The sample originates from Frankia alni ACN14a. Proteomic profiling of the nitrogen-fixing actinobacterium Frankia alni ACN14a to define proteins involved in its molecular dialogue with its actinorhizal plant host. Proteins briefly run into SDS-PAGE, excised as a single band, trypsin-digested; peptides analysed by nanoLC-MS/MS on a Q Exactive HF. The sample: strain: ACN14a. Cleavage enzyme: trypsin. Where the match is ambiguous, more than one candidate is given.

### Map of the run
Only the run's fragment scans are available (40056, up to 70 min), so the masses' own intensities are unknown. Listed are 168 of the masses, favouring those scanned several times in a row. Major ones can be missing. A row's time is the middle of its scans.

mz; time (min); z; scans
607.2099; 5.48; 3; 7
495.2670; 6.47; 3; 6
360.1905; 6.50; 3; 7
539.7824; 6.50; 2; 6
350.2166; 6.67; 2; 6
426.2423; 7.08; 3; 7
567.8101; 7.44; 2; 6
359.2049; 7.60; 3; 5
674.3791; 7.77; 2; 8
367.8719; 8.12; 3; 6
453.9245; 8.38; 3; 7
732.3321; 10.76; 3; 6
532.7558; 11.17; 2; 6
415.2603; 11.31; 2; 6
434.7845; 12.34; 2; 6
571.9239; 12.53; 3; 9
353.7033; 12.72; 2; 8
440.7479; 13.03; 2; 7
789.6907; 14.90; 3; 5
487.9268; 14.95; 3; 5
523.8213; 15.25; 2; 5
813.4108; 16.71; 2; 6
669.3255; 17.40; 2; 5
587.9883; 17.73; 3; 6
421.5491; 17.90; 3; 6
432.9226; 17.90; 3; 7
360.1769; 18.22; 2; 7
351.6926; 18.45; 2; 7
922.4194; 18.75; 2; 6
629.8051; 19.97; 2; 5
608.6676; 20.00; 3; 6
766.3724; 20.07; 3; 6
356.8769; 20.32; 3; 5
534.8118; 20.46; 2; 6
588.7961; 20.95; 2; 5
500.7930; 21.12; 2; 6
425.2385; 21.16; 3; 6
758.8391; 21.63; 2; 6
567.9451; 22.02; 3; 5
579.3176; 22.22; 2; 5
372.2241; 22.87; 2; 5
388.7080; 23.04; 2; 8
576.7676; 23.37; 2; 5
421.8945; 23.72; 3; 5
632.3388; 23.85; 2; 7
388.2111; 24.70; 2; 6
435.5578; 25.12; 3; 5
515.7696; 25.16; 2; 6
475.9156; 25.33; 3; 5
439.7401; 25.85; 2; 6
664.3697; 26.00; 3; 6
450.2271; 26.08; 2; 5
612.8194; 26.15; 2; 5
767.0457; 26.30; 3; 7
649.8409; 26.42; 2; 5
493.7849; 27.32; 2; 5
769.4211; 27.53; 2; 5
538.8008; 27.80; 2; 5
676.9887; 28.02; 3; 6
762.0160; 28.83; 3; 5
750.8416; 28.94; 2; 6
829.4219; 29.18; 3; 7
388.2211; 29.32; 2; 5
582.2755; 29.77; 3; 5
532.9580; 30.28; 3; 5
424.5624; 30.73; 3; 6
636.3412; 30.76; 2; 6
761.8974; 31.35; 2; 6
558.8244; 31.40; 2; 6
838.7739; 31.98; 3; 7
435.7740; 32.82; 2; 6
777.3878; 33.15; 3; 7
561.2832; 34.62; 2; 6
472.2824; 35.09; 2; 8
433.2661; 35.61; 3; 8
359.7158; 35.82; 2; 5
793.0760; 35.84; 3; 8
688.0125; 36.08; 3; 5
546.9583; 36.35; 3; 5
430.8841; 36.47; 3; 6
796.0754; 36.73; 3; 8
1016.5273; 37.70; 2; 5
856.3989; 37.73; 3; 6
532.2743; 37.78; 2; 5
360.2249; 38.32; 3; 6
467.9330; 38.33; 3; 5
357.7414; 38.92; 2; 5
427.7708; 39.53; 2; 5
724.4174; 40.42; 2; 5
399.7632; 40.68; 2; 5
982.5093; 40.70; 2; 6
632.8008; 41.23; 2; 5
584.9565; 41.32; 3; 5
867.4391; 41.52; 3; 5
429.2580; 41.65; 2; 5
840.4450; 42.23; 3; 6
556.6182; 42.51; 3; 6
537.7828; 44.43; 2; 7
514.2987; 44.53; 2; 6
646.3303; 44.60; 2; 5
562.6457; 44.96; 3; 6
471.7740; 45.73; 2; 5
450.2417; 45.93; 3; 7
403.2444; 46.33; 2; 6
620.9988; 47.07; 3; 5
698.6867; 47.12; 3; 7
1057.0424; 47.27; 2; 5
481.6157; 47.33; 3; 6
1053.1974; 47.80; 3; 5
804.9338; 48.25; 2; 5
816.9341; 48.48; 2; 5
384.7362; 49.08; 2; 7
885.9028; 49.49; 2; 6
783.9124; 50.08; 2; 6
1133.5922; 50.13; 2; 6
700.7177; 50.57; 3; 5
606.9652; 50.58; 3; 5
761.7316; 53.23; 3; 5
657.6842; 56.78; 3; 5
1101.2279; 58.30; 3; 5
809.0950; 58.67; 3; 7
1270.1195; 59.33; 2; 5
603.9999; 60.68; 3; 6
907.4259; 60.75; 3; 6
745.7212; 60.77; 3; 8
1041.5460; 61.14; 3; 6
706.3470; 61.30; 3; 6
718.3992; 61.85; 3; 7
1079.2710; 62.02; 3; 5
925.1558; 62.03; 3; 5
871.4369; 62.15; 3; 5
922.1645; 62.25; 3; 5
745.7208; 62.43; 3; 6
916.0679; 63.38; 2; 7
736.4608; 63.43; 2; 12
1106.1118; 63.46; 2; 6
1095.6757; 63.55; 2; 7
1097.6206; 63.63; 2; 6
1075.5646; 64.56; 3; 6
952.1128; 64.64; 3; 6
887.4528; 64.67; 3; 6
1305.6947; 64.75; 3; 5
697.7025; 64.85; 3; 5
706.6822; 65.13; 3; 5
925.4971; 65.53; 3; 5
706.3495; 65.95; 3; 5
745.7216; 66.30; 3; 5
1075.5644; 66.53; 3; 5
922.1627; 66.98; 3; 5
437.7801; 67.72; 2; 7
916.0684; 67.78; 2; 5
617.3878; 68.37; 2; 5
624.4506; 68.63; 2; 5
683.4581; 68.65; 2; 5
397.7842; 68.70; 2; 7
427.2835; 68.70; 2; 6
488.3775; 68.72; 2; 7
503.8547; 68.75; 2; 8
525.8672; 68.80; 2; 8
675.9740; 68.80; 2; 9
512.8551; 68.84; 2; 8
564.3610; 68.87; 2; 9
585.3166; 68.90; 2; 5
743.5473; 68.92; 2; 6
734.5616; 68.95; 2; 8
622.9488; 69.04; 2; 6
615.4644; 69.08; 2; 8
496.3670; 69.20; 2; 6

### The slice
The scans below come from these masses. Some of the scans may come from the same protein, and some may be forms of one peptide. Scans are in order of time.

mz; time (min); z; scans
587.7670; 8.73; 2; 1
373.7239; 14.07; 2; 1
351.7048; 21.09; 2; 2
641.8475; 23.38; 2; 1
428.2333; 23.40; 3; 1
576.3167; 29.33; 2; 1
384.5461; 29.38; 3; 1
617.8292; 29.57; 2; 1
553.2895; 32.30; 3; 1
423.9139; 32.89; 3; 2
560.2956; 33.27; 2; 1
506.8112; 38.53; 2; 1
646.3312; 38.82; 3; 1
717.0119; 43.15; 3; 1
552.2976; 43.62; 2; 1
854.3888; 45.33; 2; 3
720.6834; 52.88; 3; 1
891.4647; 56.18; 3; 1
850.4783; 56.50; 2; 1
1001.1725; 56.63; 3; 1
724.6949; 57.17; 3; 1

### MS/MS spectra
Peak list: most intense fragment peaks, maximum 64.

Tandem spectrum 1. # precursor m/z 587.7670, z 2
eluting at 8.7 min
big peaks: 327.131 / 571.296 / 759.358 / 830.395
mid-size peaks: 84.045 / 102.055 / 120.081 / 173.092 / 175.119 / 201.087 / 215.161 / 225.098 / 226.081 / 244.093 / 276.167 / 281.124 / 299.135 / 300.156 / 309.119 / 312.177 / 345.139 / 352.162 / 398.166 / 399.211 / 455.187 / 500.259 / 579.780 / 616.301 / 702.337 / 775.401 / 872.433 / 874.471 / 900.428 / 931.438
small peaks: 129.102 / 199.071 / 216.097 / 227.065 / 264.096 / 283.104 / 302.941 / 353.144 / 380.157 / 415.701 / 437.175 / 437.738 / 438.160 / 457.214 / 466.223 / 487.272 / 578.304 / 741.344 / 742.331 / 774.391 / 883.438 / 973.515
ID: ENTAGMATSHR, confident, 99%
Protein: Protein-export membrane protein SecF (secF, Q0RNU2)
Annotation: 84.045 = Imm-E-H2O, 102.055 = a1+, 173.092 = int. TA, 175.119 = y1+, 216.097 = a2+, 225.098 = int. SH, 226.081 = b2-H2O+, 227.065 = b2-NH3+, 244.093 = b2+, 312.177 = y2+, 327.131 = b3-H2O+, 345.139 = b3+, 398.166 = b4-H2O+, 399.211 = y3+, 415.701 = y8++, 455.187 = b5-H2O+, 457.214 = y9-H2O++, 466.223 = y9++, 500.259 = y4+, 571.296 = y5+, 702.337 = y6+, 741.344 = y7-H2O+, 742.331 = y7-NH3+, 759.358 = y7+, 830.395 = y8+, 931.438 = y9+

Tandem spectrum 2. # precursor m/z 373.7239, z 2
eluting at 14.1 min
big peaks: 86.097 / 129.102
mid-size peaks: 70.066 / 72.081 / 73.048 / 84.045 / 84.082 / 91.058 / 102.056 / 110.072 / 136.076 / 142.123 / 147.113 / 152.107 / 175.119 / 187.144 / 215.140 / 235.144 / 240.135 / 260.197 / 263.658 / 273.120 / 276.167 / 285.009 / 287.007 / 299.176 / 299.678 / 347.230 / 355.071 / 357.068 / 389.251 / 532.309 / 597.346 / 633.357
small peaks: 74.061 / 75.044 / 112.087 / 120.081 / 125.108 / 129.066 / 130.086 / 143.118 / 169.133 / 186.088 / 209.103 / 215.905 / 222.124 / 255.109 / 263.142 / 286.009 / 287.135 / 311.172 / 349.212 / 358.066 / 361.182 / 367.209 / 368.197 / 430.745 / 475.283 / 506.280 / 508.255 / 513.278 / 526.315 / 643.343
ID: LTGQSLK, confident, 99%
Protein: Tellurium resistance protein (FRAAL4477, Q0RHB2)
Annotation: 74.061 = Imm-T, 84.045 = Imm-Q-NH3, 84.082 = Imm-K-NH3, 86.097 = Imm-L/I, 129.102 = y1-H2O+, 130.086 = y1-NH3+, 147.113 = y1+, 187.144 = a2+, 215.140 = b2+, 255.109 = int. GQS-H2O, 260.197 = y2+, 273.120 = int. GQS, 287.135 = int. TGQ, 347.230 = y3+, 475.283 = y4+, 532.309 = y5+, 633.357 = y6+

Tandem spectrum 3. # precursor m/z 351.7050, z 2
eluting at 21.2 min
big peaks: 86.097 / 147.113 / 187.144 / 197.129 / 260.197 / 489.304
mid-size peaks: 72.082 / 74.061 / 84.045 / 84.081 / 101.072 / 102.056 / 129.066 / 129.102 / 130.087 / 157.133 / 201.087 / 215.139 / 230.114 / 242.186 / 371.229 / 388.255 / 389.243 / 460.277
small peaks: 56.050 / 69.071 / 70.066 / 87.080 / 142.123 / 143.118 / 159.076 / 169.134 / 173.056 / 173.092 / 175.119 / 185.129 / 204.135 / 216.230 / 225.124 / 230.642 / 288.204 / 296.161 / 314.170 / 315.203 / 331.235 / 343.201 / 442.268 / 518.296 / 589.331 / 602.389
ID: unknown

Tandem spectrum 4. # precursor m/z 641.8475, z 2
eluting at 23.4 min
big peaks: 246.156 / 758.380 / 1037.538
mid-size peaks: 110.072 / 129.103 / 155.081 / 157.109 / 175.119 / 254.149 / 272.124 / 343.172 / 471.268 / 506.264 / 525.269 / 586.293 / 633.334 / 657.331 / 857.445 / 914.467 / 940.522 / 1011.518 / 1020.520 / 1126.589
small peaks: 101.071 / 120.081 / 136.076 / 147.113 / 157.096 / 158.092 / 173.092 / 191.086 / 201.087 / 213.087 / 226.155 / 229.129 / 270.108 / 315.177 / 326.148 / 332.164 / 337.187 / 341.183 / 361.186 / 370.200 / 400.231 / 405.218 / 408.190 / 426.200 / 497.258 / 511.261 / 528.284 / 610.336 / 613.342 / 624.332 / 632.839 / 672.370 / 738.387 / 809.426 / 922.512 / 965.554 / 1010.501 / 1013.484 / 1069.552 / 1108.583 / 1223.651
ID: RGEPAVQALDAR, confident, 99%
Protein: Protein-export membrane protein SecF (secF, Q0RNU2)
Annotation: 101.071 = Imm-Q, 157.109 = y1-H2O+, 158.092 = y1-NH3+, 175.119 = y1+, 229.129 = y2-NH3+, 246.156 = y2+, 315.177 = a3+, 326.148 = b3-NH3+, 337.187 = y6++, 343.172 = b3+, 361.186 = y3+, 405.218 = b8++, 511.261 = b5+, 528.284 = y5-NH3+, 610.336 = b6+, 632.839 = p-H2O++, 633.334 = p-NH3++, 738.387 = b7+, 809.426 = b8+, 922.512 = b9+, 940.522 = y9+, 1020.520 = b10-NH3+, 1037.538 = b10+, 1069.552 = y10+, 1108.583 = b11+, 1126.589 = y11+

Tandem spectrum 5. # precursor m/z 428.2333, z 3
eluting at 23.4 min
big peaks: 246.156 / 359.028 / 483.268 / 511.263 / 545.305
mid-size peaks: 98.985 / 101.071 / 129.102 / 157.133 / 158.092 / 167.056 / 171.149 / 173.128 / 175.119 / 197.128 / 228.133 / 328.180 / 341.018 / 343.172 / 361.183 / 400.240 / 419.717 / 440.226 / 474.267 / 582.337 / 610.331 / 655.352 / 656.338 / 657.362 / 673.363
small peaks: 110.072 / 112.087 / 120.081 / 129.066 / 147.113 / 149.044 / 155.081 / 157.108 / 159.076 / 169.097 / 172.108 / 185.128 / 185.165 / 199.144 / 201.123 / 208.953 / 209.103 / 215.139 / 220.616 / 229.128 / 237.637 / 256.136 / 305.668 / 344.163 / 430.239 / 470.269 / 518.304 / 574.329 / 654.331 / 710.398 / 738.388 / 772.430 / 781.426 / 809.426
Same neutral mass as scan 4, in a different charge state and at about the same time. Shared peaks include that scan's b3+, b5+, b6+, b7+, b8+, y1+, y2+ and y3+.
ID: RGEPAVQALDAR, confident, 99%
Protein: Protein-export membrane protein SecF (secF, Q0RNU2)
Annotation: 101.071 = Imm-Q, 112.087 = Imm-R-NH3, 157.108 = y1-H2O+, 157.133 = int. AL-CO, 158.092 = y1-NH3+, 169.097 = int. PA, 175.119 = y1+, 185.128 = int. AL, 220.616 = b4++, 228.133 = int. VQ, 229.128 = y2-NH3+, 237.637 = y4++, 246.156 = y2+, 256.136 = b5++, 305.668 = b6++, 328.180 = y6-H2O++, 343.172 = b3+, 361.183 = y3+, 440.226 = b4+, 474.267 = y4+, 483.268 = a5+, 511.263 = b5+, 545.305 = y5+, 582.337 = a6+, 610.331 = b6+, 655.352 = y6-H2O+, 656.338 = y6-NH3+, 673.363 = y6+, 710.398 = a7+, 738.388 = b7+, 772.430 = y7+, 781.426 = a8+, 809.426 = b8+

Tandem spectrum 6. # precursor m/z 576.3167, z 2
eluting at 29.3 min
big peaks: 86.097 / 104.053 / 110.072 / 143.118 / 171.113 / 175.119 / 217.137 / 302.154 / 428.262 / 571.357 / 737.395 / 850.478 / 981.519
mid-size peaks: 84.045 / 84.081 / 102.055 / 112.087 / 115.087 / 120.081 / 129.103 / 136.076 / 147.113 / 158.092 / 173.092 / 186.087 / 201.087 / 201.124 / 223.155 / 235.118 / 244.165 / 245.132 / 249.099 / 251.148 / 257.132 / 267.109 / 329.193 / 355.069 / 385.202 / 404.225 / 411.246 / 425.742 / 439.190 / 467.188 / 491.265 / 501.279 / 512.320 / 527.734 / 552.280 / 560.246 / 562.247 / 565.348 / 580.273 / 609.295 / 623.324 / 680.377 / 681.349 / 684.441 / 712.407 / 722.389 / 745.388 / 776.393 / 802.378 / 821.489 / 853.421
ID: AVMIGDVYRK, confident, 99%
Protein: Tellurium resistance protein (FRAAL4477, Q0RHB2)
Annotation: 84.081 = Imm-K-NH3, 86.097 = Imm-L/I, 104.053 = Imm-M, 112.087 = Imm-R-NH3, 129.103 = y1-H2O+, 136.076 = Imm-Y, 143.118 = a2+, 147.113 = y1+, 171.113 = b2+, 217.137 = int. MI-CO, 245.132 = int. MI, 302.154 = b3+, 425.742 = y7++, 491.265 = y8++, 565.348 = y4+, 680.377 = y5+, 737.395 = y6+, 850.478 = y7+, 981.519 = y8+

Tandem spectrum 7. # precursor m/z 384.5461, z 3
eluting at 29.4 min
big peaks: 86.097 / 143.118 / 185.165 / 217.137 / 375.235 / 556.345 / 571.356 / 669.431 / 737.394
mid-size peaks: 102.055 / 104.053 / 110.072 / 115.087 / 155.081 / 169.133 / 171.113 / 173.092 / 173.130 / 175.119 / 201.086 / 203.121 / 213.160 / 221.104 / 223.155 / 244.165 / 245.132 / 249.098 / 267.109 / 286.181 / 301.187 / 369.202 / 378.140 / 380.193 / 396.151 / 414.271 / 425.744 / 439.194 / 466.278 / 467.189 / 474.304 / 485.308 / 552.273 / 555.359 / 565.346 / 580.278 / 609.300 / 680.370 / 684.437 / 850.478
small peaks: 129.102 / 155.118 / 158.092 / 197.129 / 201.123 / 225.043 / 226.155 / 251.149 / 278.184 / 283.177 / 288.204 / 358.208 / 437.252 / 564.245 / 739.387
Same neutral mass as scan 6, in a different charge state and at about the same time. The peaks in common include scan 6's b2+, y4+, y5+, y6+, y7+ and y7++.
ID: AVMIGDVYRK, fairly confident, 95%
Protein: Tellurium resistance protein (FRAAL4477, Q0RHB2)
Annotation: 86.097 = Imm-L/I, 104.053 = Imm-M, 129.102 = y1-H2O+, 143.118 = a2+, 171.113 = b2+, 283.177 = y4++, 369.202 = y6++, 425.744 = y7++, 466.278 = y3+, 565.346 = y4+, 680.370 = y5+, 737.394 = y6+, 850.478 = y7+
Looks chimeric with: VLAALGPK, 2+, precursor 384.75. Ions: 213.160 = b2+, 244.165 = y2+, 301.187 = y3+, 414.271 = y4+, 485.308 = y5+, 556.345 = y6+, 669.431 = y7+

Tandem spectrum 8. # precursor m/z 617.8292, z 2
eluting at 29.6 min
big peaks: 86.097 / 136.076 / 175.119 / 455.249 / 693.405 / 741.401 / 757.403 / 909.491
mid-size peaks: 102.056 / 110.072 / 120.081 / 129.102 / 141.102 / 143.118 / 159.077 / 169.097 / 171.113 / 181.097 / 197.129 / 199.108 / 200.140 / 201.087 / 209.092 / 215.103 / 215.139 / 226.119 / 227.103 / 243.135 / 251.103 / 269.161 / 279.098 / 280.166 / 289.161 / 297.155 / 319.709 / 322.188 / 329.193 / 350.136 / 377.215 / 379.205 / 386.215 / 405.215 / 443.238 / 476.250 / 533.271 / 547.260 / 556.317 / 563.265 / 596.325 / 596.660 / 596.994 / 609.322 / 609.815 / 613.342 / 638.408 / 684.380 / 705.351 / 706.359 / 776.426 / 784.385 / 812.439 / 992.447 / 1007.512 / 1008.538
ID: EPVPAGAGLGGPGR, confident, 99%
Protein: Protein-export membrane protein SecF (secF, Q0RNU2)
Annotation: 86.097 = Imm-L/I, 102.056 = a1+, 141.102 = int. PA-CO, 143.118 = int. GL-CO, 169.097 = int. PA, 171.113 = int. GL, 175.119 = y1+, 197.129 = int. PV, 199.108 = a2+, 209.092 = b2-H2O+, 226.119 = int. PAG, 227.103 = b2+, 297.155 = int. PAGA, 329.193 = y3+, 386.215 = y4+, 405.215 = b4-H2O+, 443.238 = y5+, 455.249 = y11++, 476.250 = b5-H2O+, 533.271 = b6-H2O+, 556.317 = y6+, 609.322 = p-NH3++, 613.342 = y7+, 684.380 = y8+, 741.401 = y9+, 812.439 = y10+, 909.491 = y11+

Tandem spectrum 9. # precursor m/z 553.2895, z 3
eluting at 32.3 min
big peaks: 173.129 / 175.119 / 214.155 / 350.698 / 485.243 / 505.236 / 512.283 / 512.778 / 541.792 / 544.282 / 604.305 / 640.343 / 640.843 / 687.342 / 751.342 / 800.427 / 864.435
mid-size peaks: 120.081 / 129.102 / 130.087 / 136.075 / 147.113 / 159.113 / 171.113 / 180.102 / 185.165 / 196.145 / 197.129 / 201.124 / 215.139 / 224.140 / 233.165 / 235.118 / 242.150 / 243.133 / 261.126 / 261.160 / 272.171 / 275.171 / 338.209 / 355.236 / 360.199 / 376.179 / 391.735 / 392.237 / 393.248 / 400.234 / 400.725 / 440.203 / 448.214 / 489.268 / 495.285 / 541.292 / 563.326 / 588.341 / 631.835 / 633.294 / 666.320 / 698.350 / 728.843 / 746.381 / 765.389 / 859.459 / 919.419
ID: unassigned

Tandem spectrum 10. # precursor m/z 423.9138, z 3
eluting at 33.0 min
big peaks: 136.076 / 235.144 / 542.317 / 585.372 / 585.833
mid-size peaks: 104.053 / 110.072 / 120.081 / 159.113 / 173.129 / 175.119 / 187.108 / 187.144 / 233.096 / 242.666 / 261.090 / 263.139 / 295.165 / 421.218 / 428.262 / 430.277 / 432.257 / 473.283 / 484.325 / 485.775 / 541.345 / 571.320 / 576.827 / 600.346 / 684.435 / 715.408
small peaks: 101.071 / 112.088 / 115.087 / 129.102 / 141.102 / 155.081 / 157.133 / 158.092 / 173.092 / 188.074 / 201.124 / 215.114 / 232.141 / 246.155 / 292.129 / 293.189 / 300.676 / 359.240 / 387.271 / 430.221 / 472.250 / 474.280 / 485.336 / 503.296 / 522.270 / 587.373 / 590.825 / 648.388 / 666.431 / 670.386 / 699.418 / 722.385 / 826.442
ID: VSLDRVPASIGR, confident, 99%
Protein: Tellurium resistance protein (FRAAL4477, Q0RHB2)
Annotation: 112.088 = Imm-R-NH3, 158.092 = y1-NH3+, 159.113 = a2+, 173.129 = int. SL-CO, 175.119 = y1+, 187.108 = b2+, 201.124 = int. SL, 215.114 = y2-NH3+, 232.141 = y2+, 300.676 = y6++, 428.262 = y8++, 432.257 = y4+, 472.250 = int. SLDR, 485.775 = y9++, 503.296 = y5+, 542.317 = y10++, 571.320 = b5+, 576.827 = y11-H2O++, 585.833 = y11++, 600.346 = y6+, 670.386 = b6+, 699.418 = y7+

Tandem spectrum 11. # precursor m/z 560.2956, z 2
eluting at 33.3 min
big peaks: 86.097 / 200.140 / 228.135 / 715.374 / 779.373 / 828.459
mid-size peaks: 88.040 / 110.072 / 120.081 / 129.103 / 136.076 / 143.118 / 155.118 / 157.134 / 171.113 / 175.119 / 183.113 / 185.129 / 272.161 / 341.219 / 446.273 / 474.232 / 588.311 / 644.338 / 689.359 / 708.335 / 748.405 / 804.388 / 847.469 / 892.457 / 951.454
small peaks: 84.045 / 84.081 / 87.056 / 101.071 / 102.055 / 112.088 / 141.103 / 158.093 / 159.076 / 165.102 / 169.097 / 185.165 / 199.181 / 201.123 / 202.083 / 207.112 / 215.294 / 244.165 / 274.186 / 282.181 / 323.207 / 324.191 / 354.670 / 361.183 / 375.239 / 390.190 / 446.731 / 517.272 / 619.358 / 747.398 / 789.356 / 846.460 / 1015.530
ID: NLLAM(ox)DATVR, confident, 99%
Protein: Tellurium resistance protein (FRAAL4477, Q0RHB2)
Annotation: 86.097 = Imm-L/I, 87.056 = a1+, 88.040 = Imm-D, 112.088 = Imm-R-NH3, 157.134 = int. LA-CO, 158.093 = y1-NH3+, 175.119 = y1+, 183.113 = int. TV-H2O, 185.129 = int. LA, 200.140 = a2+, 201.123 = int. TV, 228.135 = b2+, 272.161 = int. ATV, 274.186 = y2+, 323.207 = b3-H2O+, 324.191 = b3-NH3+, 341.219 = b3+, 354.670 = y6++, 375.239 = y3+, 390.190 = y7++, 446.273 = y4+, 446.731 = y8++, 644.338 = y6-CH4SO+, 708.335 = y6+, 715.374 = y7-CH4SO+, 779.373 = y7+, 828.459 = y8-CH4SO+, 892.457 = y8+
Looks chimeric with: AVFDTAGVADR, 2+, precursor 561.28. Ions: 171.113 = b2+, 361.183 = y3+, 517.272 = y5+, 588.311 = y6+, 689.359 = y7+, 804.388 = y8+, 951.454 = y9+

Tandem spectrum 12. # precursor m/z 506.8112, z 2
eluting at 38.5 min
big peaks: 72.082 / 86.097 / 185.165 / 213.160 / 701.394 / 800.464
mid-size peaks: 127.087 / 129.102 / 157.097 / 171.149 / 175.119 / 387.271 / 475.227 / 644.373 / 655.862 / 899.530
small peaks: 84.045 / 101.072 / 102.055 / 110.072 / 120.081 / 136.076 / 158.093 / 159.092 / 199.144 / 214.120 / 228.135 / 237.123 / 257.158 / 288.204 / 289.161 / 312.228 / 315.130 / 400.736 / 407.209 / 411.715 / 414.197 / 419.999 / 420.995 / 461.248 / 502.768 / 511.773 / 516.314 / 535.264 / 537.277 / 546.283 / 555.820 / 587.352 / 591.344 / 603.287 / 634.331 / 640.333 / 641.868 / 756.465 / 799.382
ID: IVVGGAEVLR, confident, 99%
Protein: Tellurium resistance protein (FRAAL4477, Q0RHB2)
Annotation: 72.082 = Imm-V, 84.045 = Imm-E-H2O, 86.097 = Imm-L/I, 102.055 = Imm-E, 129.102 = int. VG-CO, 157.097 = int. VG, 158.093 = y1-NH3+, 171.149 = int. VV-CO, 175.119 = y1+, 185.165 = a2+, 199.144 = int. VV, 213.160 = b2+, 214.120 = int. VGG, 288.204 = y2+, 312.228 = b3+, 315.130 = int. GGAE, 387.271 = y3+, 400.736 = y8++, 516.314 = y4+, 587.352 = y5+, 644.373 = y6+, 701.394 = y7+, 800.464 = y8+, 899.530 = y9+

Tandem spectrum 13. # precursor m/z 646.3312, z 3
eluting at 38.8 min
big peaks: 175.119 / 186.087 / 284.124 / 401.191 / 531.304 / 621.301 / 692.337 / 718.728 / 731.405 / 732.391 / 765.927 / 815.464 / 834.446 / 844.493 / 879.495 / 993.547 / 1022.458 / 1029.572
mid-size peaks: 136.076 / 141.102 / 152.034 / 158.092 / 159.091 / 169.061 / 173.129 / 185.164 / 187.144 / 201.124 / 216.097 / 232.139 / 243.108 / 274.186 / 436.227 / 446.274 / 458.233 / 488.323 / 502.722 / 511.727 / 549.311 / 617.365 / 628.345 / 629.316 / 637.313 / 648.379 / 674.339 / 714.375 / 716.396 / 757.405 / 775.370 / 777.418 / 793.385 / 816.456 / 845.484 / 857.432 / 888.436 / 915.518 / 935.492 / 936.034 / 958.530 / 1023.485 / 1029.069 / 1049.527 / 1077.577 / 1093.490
ID: RTYAEATNDALNETLVR, confident, 99%
Protein: Protein-export membrane protein SecF (secF, Q0RNU2)
Annotation: 136.076 = Imm-Y, 158.092 = y1-NH3+, 175.119 = y1+, 274.186 = y2+, 488.323 = y4+, 502.722 = b9-H2O++, 511.727 = b9++, 617.365 = y5+, 621.301 = b5+, 674.339 = b6-H2O+, 692.337 = b6+, 714.375 = y6-NH3+, 731.405 = y6+, 775.370 = b7-H2O+, 793.385 = b7+, 844.493 = y7+, 915.518 = y8+, 1022.458 = b9+, 1093.490 = b10+

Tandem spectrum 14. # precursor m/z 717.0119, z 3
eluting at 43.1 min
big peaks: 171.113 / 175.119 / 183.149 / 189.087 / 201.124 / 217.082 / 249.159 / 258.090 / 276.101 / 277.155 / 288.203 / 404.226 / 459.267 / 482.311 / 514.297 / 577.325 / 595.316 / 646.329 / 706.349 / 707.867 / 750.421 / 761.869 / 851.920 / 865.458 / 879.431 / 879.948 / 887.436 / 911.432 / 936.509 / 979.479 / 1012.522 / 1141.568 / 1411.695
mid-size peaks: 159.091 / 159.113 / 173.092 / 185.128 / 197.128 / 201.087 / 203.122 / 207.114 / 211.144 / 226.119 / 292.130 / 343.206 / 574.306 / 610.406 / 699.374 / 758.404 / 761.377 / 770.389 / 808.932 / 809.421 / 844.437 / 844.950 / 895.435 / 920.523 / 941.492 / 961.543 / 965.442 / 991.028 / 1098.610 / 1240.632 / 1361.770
ID: GSMVAYQGNVEFDYKGGGLR at M+1, confident, 99%
Protein: Tellurium resistance protein (FRAAL4477, Q0RHB2)
Annotation: 175.119 = y1+, 258.090 = b3-H2O+, 276.101 = b3+, 288.203 = y2+, 459.267 = y5+, 706.349 = y13++, 750.421 = y7+, 761.377 = y14-H2O++, 761.869 = y14-NH3++, 770.389 = y14++, 851.920 = y15++, 865.458 = y8+, 887.436 = y16++, 1012.522 = y9+, 1141.568 = y10+, 1240.632 = y11+, 1411.695 = y13+

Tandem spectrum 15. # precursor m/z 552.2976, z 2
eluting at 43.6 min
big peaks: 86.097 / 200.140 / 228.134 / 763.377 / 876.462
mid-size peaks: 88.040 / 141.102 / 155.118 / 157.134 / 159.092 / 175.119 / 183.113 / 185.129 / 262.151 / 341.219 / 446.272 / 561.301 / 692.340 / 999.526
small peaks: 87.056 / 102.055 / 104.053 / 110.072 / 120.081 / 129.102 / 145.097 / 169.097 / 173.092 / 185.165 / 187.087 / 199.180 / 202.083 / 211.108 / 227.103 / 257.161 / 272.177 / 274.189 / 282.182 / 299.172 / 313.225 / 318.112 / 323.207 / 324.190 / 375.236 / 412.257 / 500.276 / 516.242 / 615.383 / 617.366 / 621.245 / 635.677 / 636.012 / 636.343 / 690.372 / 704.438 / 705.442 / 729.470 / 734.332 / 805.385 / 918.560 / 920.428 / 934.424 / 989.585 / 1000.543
Relative to scan 11, this peptide measures about 16.00 Da lighter. The peaks in common include that scan's b2+, b3+, y1+, y2+, y3+ and y4+. Shifted by that mass: scan 11's y6+ to 692.340, y7+ to 763.377, y8+ to 876.462.
ID: NLLAMDATVR, confident, 99%
Protein: Tellurium resistance protein (FRAAL4477, Q0RHB2)
Annotation: 86.097 = Imm-L/I, 87.056 = a1+, 88.040 = Imm-D, 104.053 = Imm-M, 145.097 = int. AT-CO, 157.134 = int. LA-CO, 173.092 = int. AT, 175.119 = y1+, 185.129 = int. LA, 200.140 = a2+, 211.108 = b2-NH3+, 228.134 = b2+, 257.161 = y2-NH3+, 274.189 = y2+, 313.225 = a3+, 318.112 = int. AMD, 323.207 = b3-H2O+, 324.190 = b3-NH3+, 341.219 = b3+, 375.236 = y3+, 412.257 = b4+, 446.272 = y4+, 561.301 = y5+, 692.340 = y6+, 763.377 = y7+, 876.462 = y8+

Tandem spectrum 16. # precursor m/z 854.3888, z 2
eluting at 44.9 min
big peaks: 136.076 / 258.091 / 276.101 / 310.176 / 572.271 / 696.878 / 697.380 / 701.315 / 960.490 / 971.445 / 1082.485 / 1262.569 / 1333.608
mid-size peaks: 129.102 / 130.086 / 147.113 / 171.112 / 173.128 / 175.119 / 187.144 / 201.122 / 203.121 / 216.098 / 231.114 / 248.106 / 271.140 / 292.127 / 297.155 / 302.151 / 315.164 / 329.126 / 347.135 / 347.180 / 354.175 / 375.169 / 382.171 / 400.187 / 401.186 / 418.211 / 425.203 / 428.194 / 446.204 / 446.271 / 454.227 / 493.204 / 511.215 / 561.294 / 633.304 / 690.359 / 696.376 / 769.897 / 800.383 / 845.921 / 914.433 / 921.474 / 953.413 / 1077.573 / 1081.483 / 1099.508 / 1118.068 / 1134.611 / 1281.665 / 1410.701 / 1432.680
ID: GSMVAYQGNVEFDYK, confident, 99%
Protein: Tellurium resistance protein (FRAAL4477, Q0RHB2)
Annotation: 129.102 = y1-H2O+, 130.086 = y1-NH3+, 136.076 = Imm-Y, 147.113 = y1+, 171.112 = int. VA, 203.121 = int. MV-CO, 231.114 = int. MV, 248.106 = a3+, 258.091 = b3-H2O+, 271.140 = int. GNV, 276.101 = b3+, 292.127 = int. YQ, 302.151 = int. MVA, 310.176 = y2+, 375.169 = b4+, 418.211 = a5+, 425.203 = y3+, 428.194 = b5-H2O+, 446.204 = b5+, 572.271 = y4+, 701.315 = y5+, 800.383 = y6+, 914.433 = y7+, 971.445 = y8+, 1081.483 = y9-H2O+, 1082.485 = y9-NH3+, 1099.508 = y9+, 1262.569 = y10+, 1333.608 = y11+, 1432.680 = y12+

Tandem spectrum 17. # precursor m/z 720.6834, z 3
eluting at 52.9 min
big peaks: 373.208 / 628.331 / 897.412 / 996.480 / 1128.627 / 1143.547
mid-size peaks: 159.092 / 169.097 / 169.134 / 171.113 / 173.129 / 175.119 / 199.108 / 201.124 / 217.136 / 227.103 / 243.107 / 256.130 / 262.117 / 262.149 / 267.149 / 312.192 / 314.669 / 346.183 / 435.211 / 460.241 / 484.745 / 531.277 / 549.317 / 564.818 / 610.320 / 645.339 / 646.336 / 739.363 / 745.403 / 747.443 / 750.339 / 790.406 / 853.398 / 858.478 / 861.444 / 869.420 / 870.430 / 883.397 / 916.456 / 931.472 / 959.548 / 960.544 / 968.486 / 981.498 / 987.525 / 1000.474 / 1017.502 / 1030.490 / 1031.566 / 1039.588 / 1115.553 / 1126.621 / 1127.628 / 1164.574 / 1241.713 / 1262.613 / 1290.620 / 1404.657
ID: LSDDRYFVFFNQPASPEK, confident, 99%
Protein: Tellurium resistance protein (FRAAL4477, Q0RHB2)
Annotation: 169.097 = int. PA, 173.129 = a2+, 199.108 = int. PE-CO, 201.124 = b2+, 227.103 = int. PE, 243.107 = int. NQ, 256.130 = int. PAS, 262.117 = int. FN, 314.669 = y6++, 373.208 = y3+, 460.241 = y4+, 531.277 = y5+, 610.320 = y6-H2O+, 628.331 = y6+, 739.363 = y7-NH3+, 750.339 = b6+, 853.398 = y8-NH3+, 869.420 = a7+, 870.430 = y8+, 897.412 = b7+, 968.486 = a8+, 996.480 = b8+, 1000.474 = y9-NH3+, 1017.502 = y9+, 1115.553 = a9+, 1143.547 = b9+, 1164.574 = y10+, 1290.620 = b10+, 1404.657 = b11+

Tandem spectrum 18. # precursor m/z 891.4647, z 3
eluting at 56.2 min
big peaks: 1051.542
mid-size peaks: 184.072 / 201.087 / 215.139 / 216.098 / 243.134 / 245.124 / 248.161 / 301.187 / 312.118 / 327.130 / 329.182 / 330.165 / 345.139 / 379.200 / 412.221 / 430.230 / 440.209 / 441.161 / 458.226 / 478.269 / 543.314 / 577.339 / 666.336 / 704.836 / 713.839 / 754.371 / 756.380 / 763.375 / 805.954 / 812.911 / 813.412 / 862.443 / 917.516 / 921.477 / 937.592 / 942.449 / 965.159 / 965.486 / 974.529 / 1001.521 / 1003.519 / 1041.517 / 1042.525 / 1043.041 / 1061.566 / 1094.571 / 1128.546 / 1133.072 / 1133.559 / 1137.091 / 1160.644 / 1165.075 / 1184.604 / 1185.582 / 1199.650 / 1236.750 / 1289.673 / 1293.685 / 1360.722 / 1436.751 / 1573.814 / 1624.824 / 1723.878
ID: IESAGIPGGGLFHFEVSGPGSVVVMTK, confident, 99%
Protein: Tellurium resistance protein (FRAAL4477, Q0RHB2)
Annotation: 215.139 = a2+, 216.098 = int. SAG, 243.134 = b2+, 248.161 = y2+, 329.182 = int. SAGI, 330.165 = b3+, 345.139 = int. ESAG, 379.200 = y3+, 430.230 = a5+, 440.209 = b5-H2O+, 458.226 = b5+, 478.269 = y4+, 577.339 = y5+, 917.516 = y9+, 965.486 = y19-H2O++, 974.529 = y10+, 1042.525 = y21-H2O++, 1043.041 = y21-NH3++, 1051.542 = y21++, 1061.566 = y11+, 1160.644 = y12+, 1289.673 = y13+, 1436.751 = y14+, 1573.814 = y15+

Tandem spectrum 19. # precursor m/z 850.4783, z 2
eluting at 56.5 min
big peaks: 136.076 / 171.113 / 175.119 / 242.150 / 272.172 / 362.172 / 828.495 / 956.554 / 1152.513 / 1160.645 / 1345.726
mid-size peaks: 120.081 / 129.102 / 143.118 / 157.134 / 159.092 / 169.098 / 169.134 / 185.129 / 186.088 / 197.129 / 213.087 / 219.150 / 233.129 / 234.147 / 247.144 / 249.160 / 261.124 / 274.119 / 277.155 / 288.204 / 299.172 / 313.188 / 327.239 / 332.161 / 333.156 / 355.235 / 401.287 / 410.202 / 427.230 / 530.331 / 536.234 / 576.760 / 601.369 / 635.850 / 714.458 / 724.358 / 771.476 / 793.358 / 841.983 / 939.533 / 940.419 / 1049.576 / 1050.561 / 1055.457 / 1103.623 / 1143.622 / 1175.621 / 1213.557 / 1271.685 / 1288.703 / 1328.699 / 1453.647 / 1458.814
ID: VAAIGQGFQGGLAELIR, confident, 99%
Protein: Tellurium resistance protein (FRAAL4477, Q0RHB2)
Annotation: 120.081 = Imm-F, 143.118 = a2+, 157.134 = int. AI-CO, 171.113 = b2+, 175.119 = y1+, 185.129 = int. AI, 186.088 = int. GQ, 242.150 = b3+, 288.204 = y2+, 299.172 = int. IGQ, 313.188 = int. AAIG, 327.239 = a4+, 333.156 = int. QGF, 355.235 = b4+, 401.287 = y3+, 530.331 = y4+, 601.369 = y5+, 635.850 = y12-H2O++, 714.458 = y6+, 771.476 = y7+, 828.495 = y8+, 939.533 = y9-NH3+, 956.554 = y9+, 1103.623 = y10+, 1143.622 = y11-NH3+, 1160.645 = y11+, 1271.685 = y12-NH3+, 1288.703 = y12+, 1328.699 = y13-NH3+, 1345.726 = y13+, 1458.814 = y14+
Looks chimeric with: FVDWPDFGSIC(cam)SGGR, 2+, precursor 850.38. Ions: 247.144 = b2+, 362.172 = b3+, 793.358 = y8+, 1055.457 = y10+, 1152.513 = y11+

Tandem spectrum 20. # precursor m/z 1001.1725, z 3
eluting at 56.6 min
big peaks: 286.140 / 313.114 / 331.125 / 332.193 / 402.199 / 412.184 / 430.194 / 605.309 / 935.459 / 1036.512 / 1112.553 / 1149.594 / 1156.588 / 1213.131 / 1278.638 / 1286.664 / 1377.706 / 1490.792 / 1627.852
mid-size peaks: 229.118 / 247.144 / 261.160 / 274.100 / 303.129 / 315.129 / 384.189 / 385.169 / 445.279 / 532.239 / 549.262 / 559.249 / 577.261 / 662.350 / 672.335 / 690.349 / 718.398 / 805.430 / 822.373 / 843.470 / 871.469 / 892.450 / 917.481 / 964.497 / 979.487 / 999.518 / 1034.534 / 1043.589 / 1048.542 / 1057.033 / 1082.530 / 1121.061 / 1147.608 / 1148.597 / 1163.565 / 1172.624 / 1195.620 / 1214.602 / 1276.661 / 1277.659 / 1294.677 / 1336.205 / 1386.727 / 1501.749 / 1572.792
ID: GSGEVFLAQDAADLHIVELGSSSLC(cam)INAK, confident, 99%
Protein: Tellurium resistance protein (FRAAL4477, Q0RHB2)
Annotation: 229.118 = int. EV, 247.144 = int. VF, 261.160 = int. FL, 286.140 = int. GEV, 303.129 = a4+, 313.114 = b4-H2O+, 315.129 = int. AQD, 331.125 = b4+, 332.193 = y3+, 402.199 = a5+, 412.184 = b5-H2O+, 430.194 = b5+, 445.279 = y4+, 559.249 = b6-H2O+, 577.261 = b6+, 605.309 = y5+, 662.350 = a7+, 672.335 = b7-H2O+, 690.349 = b7+, 718.398 = y6+, 805.430 = y7+, 892.450 = y8+, 979.487 = y9+, 999.518 = y19++, 1036.512 = y10+, 1057.033 = y20++, 1112.553 = y21-NH3++, 1121.061 = y21++, 1149.594 = y11+, 1156.588 = y22++, 1213.131 = y23++, 1277.659 = y24-H2O++, 1278.638 = y12+, 1286.664 = y24++, 1336.205 = y25++, 1377.706 = y13+, 1490.792 = y14+, 1627.852 = y15+

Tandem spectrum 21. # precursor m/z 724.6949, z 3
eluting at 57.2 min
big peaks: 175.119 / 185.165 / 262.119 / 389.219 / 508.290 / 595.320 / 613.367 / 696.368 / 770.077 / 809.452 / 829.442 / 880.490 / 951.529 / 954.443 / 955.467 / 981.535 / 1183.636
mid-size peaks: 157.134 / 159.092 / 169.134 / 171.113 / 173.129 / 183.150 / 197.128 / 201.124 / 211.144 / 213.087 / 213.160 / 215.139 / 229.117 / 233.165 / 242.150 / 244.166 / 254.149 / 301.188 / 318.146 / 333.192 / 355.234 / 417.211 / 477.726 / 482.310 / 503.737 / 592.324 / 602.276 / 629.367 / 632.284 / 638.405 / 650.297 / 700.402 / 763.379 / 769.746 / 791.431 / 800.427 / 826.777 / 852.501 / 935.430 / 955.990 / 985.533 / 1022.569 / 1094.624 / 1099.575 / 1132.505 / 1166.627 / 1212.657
ID: LSFC(cam)AALDGAGSAAAITSGYLR, confident, 99%
Protein: Tellurium resistance protein (FRAAL4477, Q0RHB2)
Annotation: 173.129 = a2+, 175.119 = y1+, 201.124 = b2+, 508.290 = y4+, 595.320 = y5+, 632.284 = b6-H2O+, 650.297 = b6+, 696.368 = y6+, 763.379 = b7+, 809.452 = y7+, 880.490 = y8+, 935.430 = b9+, 951.529 = y9+, 1022.569 = y10+, 1132.505 = b12-H2O+, 1166.627 = y12+

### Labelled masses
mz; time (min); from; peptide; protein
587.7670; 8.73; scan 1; ENTAGMATSHR; secF
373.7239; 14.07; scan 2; LTGQSLK; Tellurium resistance protein (Q0RHB2)
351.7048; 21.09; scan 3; unassigned; -
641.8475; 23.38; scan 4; RGEPAVQALDAR; secF
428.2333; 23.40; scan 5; RGEPAVQALDAR; secF
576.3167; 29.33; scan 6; AVMIGDVYRK; Tellurium resistance protein (Q0RHB2)
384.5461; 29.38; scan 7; AVMIGDVYRK; Tellurium resistance protein (Q0RHB2)
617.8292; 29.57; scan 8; EPVPAGAGLGGPGR; secF
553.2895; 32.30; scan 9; unassigned; -
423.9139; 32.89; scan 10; VSLDRVPASIGR; Tellurium resistance protein (Q0RHB2)
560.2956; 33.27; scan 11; NLLAM(ox)DATVR; Tellurium resistance protein (Q0RHB2)
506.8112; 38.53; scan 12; IVVGGAEVLR; Tellurium resistance protein (Q0RHB2)
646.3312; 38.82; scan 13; RTYAEATNDALNETLVR; secF
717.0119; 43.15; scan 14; GSMVAYQGNVEFDYKGGGLR at M+1; Tellurium resistance protein (Q0RHB2)
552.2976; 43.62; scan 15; NLLAMDATVR; Tellurium resistance protein (Q0RHB2)
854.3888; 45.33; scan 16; GSMVAYQGNVEFDYK; Tellurium resistance protein (Q0RHB2)
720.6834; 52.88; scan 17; LSDDRYFVFFNQPASPEK; Tellurium resistance protein (Q0RHB2)
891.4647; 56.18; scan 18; IESAGIPGGGLFHFEVSGPGSVVVMTK; Tellurium resistance protein (Q0RHB2)
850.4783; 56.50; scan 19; VAAIGQGFQGGLAELIR; Tellurium resistance protein (Q0RHB2)
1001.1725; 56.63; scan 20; GSGEVFLAQDAADLHIVELGSSSLC(cam)INAK; Tellurium resistance protein (Q0RHB2)
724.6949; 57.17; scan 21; LSFC(cam)AALDGAGSAAAITSGYLR; Tellurium resistance protein (Q0RHB2)

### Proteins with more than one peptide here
- Scans 1, 4, 5, 8 and 13: 4 peptides of Protein-export membrane protein SecF (secF, Q0RNU2). These scans cover residues 218-245, 304-315 and 376-389 of its 417 residues.
- Scans 2, 6, 7, 10, 11, 12, 14, 15, 16, 17, 18, 19, 20 and 21: 12 peptides of Tellurium resistance protein (FRAAL4477, Q0RHB2). These scans cover residues 47-64, 81-124, 137-146, 151-167, 287-306, 313-319, 325-363 and 369-395 of its 463 residues.